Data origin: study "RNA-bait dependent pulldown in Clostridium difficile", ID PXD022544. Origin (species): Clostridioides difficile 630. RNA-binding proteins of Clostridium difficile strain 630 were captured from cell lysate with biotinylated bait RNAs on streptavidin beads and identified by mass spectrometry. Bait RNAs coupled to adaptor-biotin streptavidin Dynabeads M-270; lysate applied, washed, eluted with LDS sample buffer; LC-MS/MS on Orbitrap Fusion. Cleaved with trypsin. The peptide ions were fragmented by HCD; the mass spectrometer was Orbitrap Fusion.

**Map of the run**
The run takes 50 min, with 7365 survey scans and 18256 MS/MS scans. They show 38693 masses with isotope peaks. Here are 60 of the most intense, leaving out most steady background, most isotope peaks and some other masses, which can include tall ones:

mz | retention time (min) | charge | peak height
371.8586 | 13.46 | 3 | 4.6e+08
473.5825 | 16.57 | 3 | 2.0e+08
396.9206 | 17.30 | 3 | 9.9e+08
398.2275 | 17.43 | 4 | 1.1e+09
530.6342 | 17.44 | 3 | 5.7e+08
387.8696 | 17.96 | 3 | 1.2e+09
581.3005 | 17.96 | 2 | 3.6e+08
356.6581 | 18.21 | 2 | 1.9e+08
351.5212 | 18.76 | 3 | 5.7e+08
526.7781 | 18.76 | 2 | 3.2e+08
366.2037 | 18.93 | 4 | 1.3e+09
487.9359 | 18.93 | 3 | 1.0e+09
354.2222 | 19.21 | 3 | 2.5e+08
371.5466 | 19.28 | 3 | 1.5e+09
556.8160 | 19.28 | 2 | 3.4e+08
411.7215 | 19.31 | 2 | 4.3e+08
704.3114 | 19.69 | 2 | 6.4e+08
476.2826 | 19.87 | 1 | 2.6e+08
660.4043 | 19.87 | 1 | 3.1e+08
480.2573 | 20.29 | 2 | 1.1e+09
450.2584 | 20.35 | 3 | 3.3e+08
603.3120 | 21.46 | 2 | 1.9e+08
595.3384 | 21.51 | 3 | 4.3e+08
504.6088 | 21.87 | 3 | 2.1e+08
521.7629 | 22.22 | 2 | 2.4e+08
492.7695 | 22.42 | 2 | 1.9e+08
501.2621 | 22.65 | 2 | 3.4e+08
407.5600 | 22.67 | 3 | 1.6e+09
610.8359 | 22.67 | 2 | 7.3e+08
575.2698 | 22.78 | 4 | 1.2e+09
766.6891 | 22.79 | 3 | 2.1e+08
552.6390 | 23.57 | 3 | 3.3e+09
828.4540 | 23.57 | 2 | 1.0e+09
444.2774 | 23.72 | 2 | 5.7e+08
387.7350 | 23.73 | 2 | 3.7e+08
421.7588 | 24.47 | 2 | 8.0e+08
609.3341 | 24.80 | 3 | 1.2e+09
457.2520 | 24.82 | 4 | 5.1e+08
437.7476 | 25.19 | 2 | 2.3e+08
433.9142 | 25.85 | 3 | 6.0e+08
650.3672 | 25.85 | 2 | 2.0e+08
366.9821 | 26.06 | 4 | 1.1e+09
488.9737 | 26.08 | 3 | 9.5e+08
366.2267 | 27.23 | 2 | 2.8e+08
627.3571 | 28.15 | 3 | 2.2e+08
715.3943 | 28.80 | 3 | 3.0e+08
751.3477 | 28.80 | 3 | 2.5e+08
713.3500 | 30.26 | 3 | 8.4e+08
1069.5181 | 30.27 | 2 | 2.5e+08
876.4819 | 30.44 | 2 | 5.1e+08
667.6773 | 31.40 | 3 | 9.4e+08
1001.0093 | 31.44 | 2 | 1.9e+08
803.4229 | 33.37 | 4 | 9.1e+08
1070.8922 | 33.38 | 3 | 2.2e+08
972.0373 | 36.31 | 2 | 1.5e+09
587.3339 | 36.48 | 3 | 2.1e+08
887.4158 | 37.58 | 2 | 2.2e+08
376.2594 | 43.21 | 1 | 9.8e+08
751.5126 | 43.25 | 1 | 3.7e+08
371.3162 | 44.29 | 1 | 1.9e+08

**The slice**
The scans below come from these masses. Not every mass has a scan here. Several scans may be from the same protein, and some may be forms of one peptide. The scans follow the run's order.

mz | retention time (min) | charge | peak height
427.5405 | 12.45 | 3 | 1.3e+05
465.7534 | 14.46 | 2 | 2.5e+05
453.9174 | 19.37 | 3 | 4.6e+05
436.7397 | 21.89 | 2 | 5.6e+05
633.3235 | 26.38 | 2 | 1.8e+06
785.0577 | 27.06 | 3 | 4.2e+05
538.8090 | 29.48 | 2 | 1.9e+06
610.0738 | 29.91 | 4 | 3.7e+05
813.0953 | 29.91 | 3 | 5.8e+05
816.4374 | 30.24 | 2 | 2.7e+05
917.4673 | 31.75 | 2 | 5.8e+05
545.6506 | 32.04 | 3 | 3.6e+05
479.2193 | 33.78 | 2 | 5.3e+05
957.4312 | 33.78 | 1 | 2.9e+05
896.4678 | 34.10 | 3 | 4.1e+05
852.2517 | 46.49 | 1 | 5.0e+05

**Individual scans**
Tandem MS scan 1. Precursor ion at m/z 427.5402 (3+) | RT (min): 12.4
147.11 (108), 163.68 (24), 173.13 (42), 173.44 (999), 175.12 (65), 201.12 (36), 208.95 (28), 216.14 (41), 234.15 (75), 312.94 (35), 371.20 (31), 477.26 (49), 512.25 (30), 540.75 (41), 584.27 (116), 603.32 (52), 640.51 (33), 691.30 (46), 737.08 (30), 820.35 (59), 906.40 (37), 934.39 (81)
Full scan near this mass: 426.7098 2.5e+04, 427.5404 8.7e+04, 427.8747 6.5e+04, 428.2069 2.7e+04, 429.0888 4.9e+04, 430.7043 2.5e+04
Marked peaks: y1 +K (147.11) | y2 +S (234.15) | y9^2+ (512.25) | y10^2+ +G (540.75) | y11^2+ +S (584.27) | b2 +LS (201.12) | y2-H2O (216.14) | a2 (173.13)
Proposed sequence: LSGSSRDETNSK, 90%

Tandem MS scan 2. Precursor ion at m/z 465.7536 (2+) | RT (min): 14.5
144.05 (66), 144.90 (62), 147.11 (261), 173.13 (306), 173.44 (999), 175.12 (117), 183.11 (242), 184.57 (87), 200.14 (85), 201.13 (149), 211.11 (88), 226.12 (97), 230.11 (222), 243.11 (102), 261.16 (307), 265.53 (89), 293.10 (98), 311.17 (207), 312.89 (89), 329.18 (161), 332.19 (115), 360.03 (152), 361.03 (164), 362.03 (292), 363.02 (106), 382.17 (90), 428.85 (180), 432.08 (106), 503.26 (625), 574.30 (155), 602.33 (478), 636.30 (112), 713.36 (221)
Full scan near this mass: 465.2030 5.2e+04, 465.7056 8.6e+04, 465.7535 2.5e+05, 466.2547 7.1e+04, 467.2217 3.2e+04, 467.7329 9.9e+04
Marked peaks: y1 +K (147.11) | y2 +N (261.16) | y3 +A (332.19) | y6 +GGG (503.26) | y7 +V (602.33) | b2 +VT (201.13) | b3 +Q (329.18) | y8-NH3 (713.36) | b2-H2O (183.11) | b3-H2O (311.17) | a2 (173.13) | int. TQ (230.11) | int. GAN (243.11)
Proposed sequence: VTQVGGGANK, 99%

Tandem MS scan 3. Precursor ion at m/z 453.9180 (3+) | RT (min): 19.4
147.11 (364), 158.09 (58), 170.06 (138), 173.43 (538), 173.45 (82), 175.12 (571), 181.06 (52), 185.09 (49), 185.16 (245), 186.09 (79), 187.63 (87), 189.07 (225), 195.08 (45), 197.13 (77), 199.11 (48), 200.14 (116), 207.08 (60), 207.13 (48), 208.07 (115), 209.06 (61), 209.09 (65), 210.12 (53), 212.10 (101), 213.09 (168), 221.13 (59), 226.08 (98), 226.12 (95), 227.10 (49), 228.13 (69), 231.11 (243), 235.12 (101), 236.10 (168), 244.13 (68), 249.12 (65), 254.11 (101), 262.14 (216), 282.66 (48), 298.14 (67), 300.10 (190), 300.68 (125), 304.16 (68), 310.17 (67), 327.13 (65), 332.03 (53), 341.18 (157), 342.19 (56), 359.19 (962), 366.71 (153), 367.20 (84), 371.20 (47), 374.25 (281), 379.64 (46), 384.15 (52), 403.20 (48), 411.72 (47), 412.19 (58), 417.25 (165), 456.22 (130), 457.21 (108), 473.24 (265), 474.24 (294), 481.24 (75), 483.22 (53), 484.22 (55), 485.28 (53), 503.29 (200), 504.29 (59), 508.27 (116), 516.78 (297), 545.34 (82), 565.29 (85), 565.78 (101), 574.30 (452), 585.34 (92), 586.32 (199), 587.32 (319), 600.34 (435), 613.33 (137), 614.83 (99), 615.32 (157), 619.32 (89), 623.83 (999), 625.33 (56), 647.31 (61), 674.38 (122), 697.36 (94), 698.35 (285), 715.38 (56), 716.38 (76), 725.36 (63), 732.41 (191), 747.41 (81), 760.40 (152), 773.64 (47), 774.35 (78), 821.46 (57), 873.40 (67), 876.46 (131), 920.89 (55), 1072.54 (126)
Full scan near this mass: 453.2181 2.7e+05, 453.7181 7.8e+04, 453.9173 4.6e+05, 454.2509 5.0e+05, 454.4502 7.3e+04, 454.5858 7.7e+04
Marked peaks: y1 +R (175.12) | y3 +AK (374.25) | y3^2+ (187.63) | y4 +E (503.29) | y5 +P (600.34) | y5^2+ (300.68) | y6 +F (747.41) | y7 +E (876.46) | y8^2+ +R (516.78) | y9^2+ +D (574.30) | y10^2+ +V (623.83) | b5 (613.33) | b6 +F (760.40) | y1-NH3 (158.09) | y4-H2O (485.28) | y8-NH3^2+ (508.27) | y9-H2O^2+ (565.29) | y9-NH3^2+ (565.78) | y10-H2O^2+ (614.83) | y10-NH3^2+ (615.32) | a2 (185.16) | a5 (585.34) | a6 (732.41) | int. PEA (298.14) | int. VDR (371.20)
Proposed sequence: IVDREFPEAKR, 99%

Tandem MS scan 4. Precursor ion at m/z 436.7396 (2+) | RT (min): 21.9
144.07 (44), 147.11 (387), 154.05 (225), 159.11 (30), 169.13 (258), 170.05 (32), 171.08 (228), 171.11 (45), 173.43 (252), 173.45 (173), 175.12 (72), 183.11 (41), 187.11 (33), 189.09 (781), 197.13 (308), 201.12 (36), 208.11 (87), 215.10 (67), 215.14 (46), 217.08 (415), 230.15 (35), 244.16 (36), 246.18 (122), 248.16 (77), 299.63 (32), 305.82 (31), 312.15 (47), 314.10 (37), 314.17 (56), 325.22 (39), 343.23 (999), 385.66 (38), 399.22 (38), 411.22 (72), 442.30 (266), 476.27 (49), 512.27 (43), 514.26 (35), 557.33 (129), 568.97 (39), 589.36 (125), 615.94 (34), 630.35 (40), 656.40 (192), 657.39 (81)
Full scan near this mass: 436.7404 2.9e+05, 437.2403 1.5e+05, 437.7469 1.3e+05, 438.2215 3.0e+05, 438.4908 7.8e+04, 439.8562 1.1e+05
Marked peaks: y1 +K (147.11) | y2 +V (246.18) | y3 +P (343.23) | y4 +V (442.30) | y5 +D (557.33) | y6 +V (656.40) | b2 +SE (217.08) | y3-H2O (325.22) | a2 (189.09) | int. VP-CO (169.13) | int. VD-CO (187.11) | int. VP (197.13) | int. VD (215.10) | int. DVP (312.15) | int. VDV (314.17) | int. VDVP (411.22)
Proposed sequence: SEVDVPVK, 99%

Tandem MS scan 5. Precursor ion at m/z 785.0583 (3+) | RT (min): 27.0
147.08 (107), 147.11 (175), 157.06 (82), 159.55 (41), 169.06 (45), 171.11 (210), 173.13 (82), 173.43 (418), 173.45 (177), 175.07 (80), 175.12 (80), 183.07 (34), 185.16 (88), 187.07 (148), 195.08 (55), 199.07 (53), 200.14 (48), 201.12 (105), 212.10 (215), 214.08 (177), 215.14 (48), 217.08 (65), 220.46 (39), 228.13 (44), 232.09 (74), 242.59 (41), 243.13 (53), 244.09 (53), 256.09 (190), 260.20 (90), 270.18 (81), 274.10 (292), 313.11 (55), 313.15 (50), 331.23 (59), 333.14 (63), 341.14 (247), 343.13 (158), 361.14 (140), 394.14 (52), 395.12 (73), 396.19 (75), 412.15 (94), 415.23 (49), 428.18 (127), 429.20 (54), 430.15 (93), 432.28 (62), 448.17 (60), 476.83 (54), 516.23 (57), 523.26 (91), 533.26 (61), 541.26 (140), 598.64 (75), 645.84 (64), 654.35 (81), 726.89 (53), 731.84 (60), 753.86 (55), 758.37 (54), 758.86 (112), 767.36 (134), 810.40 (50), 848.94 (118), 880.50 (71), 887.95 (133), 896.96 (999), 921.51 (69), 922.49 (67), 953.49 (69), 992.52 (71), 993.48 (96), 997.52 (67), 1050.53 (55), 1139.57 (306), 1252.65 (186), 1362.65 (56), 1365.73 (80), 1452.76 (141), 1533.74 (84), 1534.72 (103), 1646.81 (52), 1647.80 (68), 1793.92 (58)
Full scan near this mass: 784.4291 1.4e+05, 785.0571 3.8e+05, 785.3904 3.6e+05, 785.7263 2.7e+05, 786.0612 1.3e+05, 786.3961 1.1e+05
Marked peaks: y1 +K (147.11) | y2 +I (260.20) | y3 +A (331.23) | y4 +T (432.28) | y7 +RYE (880.50) | y10 +GSD (1139.57) | y11 +I (1252.65) | y12 +L (1365.73) | y13 +S (1452.76) | y13^2+ (726.89) | y16^2+ +PNE (896.96) | y17^2+ +I (953.49) | b2 +SS (175.07) | b3 +G (232.09) | b4 +E (361.14) | b5 +S (448.17) | y9-NH3^2+ (533.26) | y16-H2O^2+ (887.95) | b2-H2O (157.06) | b3-H2O (214.08) | b4-H2O (343.13) | b5-H2O (430.15) | a2 (147.08) | a4 (333.14) | int. SGE-H2O (256.09) | int. SGE (274.10) | int. PNE (341.14) | int. PNES (428.18) | int. PNESL (541.26) | int. PNESLI (654.35)
Proposed sequence: SSGESIPNESLIGSDRYETAIK, 99%

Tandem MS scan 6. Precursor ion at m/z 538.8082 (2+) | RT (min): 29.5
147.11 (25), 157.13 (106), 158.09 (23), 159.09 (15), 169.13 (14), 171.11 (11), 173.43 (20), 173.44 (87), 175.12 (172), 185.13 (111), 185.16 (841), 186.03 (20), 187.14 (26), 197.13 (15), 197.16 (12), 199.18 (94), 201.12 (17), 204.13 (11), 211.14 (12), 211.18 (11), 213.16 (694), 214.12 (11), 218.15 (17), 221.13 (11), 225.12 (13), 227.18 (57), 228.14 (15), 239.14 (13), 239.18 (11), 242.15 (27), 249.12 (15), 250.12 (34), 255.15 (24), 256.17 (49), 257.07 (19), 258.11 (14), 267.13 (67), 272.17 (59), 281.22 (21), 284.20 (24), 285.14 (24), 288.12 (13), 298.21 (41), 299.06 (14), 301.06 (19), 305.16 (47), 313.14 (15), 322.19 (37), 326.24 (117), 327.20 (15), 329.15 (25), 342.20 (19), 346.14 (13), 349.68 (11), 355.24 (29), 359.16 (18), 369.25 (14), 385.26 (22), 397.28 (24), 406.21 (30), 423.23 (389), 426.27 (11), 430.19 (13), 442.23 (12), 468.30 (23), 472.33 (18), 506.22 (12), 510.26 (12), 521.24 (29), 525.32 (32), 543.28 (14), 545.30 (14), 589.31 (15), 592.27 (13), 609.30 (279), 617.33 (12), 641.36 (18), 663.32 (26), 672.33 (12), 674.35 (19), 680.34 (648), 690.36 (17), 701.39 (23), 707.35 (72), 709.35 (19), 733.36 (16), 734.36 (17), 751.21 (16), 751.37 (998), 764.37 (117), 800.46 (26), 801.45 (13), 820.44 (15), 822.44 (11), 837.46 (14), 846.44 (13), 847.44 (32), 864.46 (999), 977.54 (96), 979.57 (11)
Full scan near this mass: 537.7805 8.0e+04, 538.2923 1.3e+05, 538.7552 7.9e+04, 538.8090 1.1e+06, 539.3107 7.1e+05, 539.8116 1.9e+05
Marked peaks: y1 +R (175.12) | y2 +F (322.19) | y3 +T (423.23) | y5 +AD (609.30) | y6 +A (680.34) | y7 +A (751.37) | y8 +L (864.46) | y9 +L (977.54) | b2 +VL (213.16) | b3 +L (326.24) | b4 +A (397.28) | y1-NH3 (158.09) | y2-NH3 (305.16) | y3-NH3 (406.21) | y4-NH3 (521.24) | y5-NH3 (592.27) | y7-H2O (733.36) | y8-H2O (846.44) | y8-NH3 (847.44) | a2 (185.16) | int. LA-CO (157.13) | int. LA (185.13) | int. LL-CO (199.18) | int. TF-CO (221.13) | int. LL (227.18) | int. TF (249.12) | int. LAA (256.17) | int. AAD (258.11) | int. ADT (288.12) | int. LLA (298.21) | int. LAAA (327.20) | int. AAAD (329.15) | int. AADT (359.16) | int. LLAA (369.25)
Proposed sequence: VLLAAADTFR, 99%

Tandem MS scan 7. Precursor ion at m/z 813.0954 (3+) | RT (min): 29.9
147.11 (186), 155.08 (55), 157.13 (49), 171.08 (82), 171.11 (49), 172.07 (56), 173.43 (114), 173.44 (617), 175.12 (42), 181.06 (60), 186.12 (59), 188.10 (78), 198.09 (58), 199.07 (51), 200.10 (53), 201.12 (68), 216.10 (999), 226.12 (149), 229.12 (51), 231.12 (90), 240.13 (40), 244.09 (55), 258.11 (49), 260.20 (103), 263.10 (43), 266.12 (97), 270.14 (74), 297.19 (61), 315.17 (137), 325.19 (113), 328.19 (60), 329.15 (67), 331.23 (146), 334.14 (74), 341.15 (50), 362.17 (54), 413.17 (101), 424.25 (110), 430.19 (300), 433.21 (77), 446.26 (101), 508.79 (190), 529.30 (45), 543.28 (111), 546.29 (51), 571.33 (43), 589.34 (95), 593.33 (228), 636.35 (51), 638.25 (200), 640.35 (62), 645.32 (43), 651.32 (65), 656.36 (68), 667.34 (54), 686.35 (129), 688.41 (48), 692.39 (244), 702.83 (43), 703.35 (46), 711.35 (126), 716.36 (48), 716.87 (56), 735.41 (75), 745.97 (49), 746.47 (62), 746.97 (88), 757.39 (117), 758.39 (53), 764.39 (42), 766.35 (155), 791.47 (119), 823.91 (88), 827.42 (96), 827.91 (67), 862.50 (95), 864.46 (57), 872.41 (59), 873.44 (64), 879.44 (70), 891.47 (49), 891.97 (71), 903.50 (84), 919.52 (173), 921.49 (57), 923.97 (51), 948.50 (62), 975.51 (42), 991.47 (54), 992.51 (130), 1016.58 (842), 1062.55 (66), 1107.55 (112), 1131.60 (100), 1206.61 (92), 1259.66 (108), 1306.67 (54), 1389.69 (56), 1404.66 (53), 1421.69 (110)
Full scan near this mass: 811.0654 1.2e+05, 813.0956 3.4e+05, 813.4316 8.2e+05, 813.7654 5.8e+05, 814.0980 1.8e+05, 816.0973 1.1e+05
Marked peaks: y1 +K (147.11) | y2 +I (260.20) | y3 +A (331.23) | y4 +D (446.26) | y5 +F (593.33) | y6 +V (692.39) | y7 +V (791.47) | y8 +A (862.50) | y9 +G (919.52) | y10 +P (1016.58) | y10^2+ (508.79) | y11 +D (1131.60) | y13 +GA (1259.66) | y16^2+ +HQE (827.42) | y17^2+ +K (891.47) | b2 +TN (216.10) | b3 +V (315.17) | b4 +D (430.19) | b5 +I (543.28) | b6 +I (656.36) | b12 (1306.67) | b13 +D (1421.69) | b13^2+ (711.35) | b16^2+ +PGA (823.91) | b17^2+ +V (873.44) | b2-H2O (198.09) | b2-NH3 (199.07) | b4-NH3 (413.17) | b8-H2O (903.50) | b12-NH3^2+ (645.32) | b13-NH3 (1404.66) | b13-NH3^2+ (702.83) | a2 (188.10) | int. PG (155.08) | int. AV (171.11) | int. DI-CO (201.12) | int. PGA (226.12) | int. DI (229.12) | int. GAD (244.09) | int. QE (258.11) | int. FD (263.10) | int. HQ (266.12) | int. PGAV (325.19) | int. VDI (328.19) | int. NVD (329.15) | int. FDA (334.14) | int. GADP (341.15) | int. VFD (362.17) | int. PGAVV (424.25) | int. VFDA (433.21) | int. PGAVVF (571.33) | y17^2+ M+1 (891.97)
Proposed sequence: TNVDIIKHQEGADPGAVVFDAIK, 99%

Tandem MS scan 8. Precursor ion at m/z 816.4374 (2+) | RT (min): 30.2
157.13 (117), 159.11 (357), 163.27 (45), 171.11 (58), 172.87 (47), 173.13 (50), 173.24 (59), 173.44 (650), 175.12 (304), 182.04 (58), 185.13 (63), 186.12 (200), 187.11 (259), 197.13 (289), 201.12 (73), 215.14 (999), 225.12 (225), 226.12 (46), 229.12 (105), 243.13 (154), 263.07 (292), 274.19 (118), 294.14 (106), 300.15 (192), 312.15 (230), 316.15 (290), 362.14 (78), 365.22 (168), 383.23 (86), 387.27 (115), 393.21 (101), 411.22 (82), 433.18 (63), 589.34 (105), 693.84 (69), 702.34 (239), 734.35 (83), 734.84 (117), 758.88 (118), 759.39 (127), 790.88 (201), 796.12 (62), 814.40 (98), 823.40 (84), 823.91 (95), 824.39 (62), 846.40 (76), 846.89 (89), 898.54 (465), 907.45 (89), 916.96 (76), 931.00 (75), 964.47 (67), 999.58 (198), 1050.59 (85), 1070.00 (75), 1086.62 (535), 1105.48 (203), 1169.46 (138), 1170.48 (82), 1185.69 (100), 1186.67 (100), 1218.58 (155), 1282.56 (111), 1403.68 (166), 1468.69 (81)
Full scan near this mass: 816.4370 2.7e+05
Marked peaks: y1 +R (175.12) | y5 (589.34) | y8 +PIV (898.54) | y9 +T (999.58) | y10 +S (1086.62) | y11 +V (1185.69) | b2 +AI (185.13) | b3 +D (300.15) | b7 (734.35) | a2 (157.13) | int. DM(+15.99)V (362.14)
Proposed sequence: AIDM(+15.99)VSTPIVIEATR, 99%

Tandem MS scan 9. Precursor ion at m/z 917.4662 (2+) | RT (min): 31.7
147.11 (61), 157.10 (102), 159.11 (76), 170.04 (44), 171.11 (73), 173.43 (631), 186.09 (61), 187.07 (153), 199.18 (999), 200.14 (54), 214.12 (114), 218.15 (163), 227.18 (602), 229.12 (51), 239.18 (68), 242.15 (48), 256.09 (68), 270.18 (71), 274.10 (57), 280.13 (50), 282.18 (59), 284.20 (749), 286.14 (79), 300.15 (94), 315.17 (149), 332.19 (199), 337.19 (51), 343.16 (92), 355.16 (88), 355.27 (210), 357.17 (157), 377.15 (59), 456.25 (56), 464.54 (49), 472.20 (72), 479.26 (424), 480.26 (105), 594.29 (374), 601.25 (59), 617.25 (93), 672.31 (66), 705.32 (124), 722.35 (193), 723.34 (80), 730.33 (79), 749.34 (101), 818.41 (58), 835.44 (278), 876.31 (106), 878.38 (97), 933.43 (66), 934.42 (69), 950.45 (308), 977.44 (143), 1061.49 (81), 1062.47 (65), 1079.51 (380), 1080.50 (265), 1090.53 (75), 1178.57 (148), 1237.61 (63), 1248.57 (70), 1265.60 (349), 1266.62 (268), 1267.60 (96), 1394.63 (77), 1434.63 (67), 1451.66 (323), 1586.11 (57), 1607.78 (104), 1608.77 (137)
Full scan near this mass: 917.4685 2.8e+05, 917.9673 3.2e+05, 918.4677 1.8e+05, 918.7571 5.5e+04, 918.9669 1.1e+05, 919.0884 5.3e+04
Marked peaks: y1 +K (147.11) | y2 +A (218.15) | y3 +N (332.19) | y4 +F (479.26) | y5 +D (594.29) | y6 +Q (722.35) | y7 +L (835.44) | y8 +D (950.45) | y9 +E (1079.51) | y10 +V (1178.57) | y11 +S (1265.60) | y12 +E (1394.63) | y13 +G (1451.66) | b2 +LI (227.18) | b3 +G (284.20) | y3-NH3 (315.17) | y6-NH3 (705.32) | y7-NH3 (818.41) | y8-NH3 (933.43) | y9-H2O (1061.49) | y9-NH3 (1062.47) | y11-NH3 (1248.57) | y13-NH3 (1434.63) | a2 (199.18) | int. GV (157.10) | int. IG (171.11) | int. NA (186.09) | int. GE (187.07) | int. GVG (214.12) | int. VE (229.12) | int. LQ (242.15) | int. GES-H2O (256.09) | int. IGV (270.18) | int. GES (274.10) | int. VGE (286.14) | int. GVGE (343.16) | int. DLQ (357.17) | int. DFN (377.15) | int. DLQD (472.20) | y8-NH3 M+1 (934.42)
Proposed sequence: LIGVGESVEDLQDFNAK, 99%

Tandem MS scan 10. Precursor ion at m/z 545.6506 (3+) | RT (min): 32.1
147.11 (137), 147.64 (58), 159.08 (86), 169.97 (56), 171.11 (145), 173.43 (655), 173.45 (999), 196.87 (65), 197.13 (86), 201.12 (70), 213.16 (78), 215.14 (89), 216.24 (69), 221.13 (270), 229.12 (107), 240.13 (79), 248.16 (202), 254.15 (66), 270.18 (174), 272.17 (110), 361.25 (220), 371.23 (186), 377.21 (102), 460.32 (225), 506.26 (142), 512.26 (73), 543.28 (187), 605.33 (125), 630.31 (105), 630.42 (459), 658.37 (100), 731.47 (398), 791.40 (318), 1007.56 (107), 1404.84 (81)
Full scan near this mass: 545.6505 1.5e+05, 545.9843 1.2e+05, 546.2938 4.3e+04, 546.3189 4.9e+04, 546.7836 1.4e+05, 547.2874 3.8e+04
Marked peaks: y1 +K (147.11) | y2 +T (248.16) | y3 +L (361.25) | y4 +V (460.32) | y6 +GI (630.42) | y7 +T (731.47) | b3 +TFK (377.21) | b4 +E (506.26) | b5 +V (605.33) | b7 +AD (791.40) | a2 (221.13) | int. TG (159.08) | int. VA (171.11) | int. IT-H2O (197.13) | int. EV-CO (201.12) | int. IV (213.16) | int. IT (215.14) | int. EV (229.12) | int. GIV (270.18) | int. TGIV (371.23)
Proposed sequence: TFKEVADITGIVLTK, 99%

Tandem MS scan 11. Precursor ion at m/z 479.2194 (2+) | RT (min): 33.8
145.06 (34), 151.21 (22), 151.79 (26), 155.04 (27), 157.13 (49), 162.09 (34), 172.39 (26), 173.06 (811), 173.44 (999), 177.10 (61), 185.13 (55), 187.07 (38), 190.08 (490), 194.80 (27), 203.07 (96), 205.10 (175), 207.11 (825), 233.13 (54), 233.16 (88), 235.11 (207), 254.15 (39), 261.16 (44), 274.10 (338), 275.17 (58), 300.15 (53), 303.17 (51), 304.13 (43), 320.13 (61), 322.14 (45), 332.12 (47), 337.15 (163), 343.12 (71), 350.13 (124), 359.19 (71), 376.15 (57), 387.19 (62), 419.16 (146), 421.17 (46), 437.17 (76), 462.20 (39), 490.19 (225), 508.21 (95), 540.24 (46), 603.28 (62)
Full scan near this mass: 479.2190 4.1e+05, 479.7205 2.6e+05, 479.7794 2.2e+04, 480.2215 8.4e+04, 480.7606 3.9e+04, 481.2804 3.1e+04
Marked peaks: y2 +GN (190.08) | y3 +F (337.15) | b2 +SF (235.11) | b3 +S (322.14) | b4 +D (437.17) | b5 +A (508.21) | y2-NH3 (173.06) | y3-NH3 (320.13) | b3-H2O (304.13) | b4-H2O (419.16) | b5-H2O (490.19) | b6-H2O (603.28) | a2 (207.11) | int. AL-CO (157.13) | int. FG-CO (177.10) | int. AL (185.13) | int. DA (187.07) | int. SD (203.07) | int. FG (205.10) | int. LF-CO (233.16) | int. LF (261.16) | int. SDA (274.10) | int. DAL (300.15) | int. FSD-H2O (332.12) | int. FSD (350.13) | int. SDAL (387.19) | int. FSDA (421.17)
Proposed sequence: SFSDALFGN, 99%

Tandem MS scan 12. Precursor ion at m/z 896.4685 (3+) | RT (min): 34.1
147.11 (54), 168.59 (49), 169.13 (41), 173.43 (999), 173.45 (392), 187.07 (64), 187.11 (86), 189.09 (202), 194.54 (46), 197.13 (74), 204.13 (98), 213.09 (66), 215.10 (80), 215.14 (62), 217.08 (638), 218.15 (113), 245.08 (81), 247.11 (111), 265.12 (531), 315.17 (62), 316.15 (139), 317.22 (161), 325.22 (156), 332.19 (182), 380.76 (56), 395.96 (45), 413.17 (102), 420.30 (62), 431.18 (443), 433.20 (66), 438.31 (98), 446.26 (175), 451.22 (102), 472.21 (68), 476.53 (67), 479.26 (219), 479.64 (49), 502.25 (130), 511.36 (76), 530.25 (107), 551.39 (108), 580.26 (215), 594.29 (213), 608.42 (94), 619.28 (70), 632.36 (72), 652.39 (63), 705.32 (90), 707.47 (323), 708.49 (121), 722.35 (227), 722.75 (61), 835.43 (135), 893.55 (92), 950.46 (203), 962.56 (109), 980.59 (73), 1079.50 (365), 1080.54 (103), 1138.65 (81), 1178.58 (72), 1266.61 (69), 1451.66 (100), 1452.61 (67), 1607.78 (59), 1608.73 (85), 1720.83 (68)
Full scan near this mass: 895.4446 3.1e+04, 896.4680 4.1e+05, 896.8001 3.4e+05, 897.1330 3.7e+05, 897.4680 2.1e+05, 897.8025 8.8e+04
Compared with scan 9, the neutral mass is about 853.47 Da heavier. Recurring here: that scan's y4, y5, y6, y7, y8, y9, y10 and y13.
Marked peaks: y1 +K (147.11) | y2 +A (218.15) | y3 +N (332.19) | y4 +F (479.26) | y5 +D (594.29) | y6 +Q (722.35) | y7 +L (835.43) | y8 +D (950.46) | y9 +E (1079.50) | y10 +V (1178.58) | y13 +GES (1451.66) | y15 +GV (1607.78) | y16 +I (1720.83) | b2 +SE (217.08) | b3 +V (316.15) | b4 +D (431.18) | b5 +V (530.25) | y3-NH3 (315.17) | y6-NH3 (705.32) | b4-H2O (413.17) | a2 (189.09) | a5 (502.25) | int. PVK (325.22) | int. PVKL (438.31) | int. PVKLI (551.39)
Proposed sequence: SEVDVPVKLIGVGESVEDLQDFNAK, 99%

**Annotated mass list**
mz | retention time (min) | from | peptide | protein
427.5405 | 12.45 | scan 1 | LSGSSRDETNSK | cwp13
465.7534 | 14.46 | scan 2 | VTQVGGGANK | cwp13
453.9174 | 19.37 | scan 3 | IVDREFPEAKR | ftsY
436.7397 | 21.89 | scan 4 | SEVDVPVK | ftsY
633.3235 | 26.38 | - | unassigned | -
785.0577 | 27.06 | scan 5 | SSGESIPNESLIGSDRYETAIK | cwp13
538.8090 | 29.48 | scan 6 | VLLAAADTFR | ftsY
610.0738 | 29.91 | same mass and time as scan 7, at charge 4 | TNVDIIKHQEGADPGAVVFDAIK | ftsY
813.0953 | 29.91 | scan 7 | TNVDIIKHQEGADPGAVVFDAIK | ftsY
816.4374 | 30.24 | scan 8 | AIDM(+15.99)VSTPIVIEATR | Transcription antiterminator, PTS operon regulator (Q18D25)
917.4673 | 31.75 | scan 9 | LIGVGESVEDLQDFNAK | ftsY
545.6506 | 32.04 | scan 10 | TFKEVADITGIVLTK | ftsY
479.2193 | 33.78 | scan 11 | SFSDALFGN | ftsY
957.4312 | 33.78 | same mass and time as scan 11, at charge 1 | SFSDALFGN | ftsY
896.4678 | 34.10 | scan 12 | SEVDVPVKLIGVGESVEDLQDFNAK | ftsY
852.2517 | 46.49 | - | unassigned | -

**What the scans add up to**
- Scans 1, 2 and 5: 3 peptides of Cell wall binding protein cwp13 (cwp13, Q186V9). These scans cover residues 488-509, 695-706 and 773-782 of its 795 residues.
- Scans 3, 4, 6, 7, 9, 10, 11 and 12: 8 peptides of Signal recognition particle receptor FtsY (ftsY, Q18BB1). These scans cover residues 255-264, 278-300, 334-344, 364-378 and 393-426 of its 426 residues.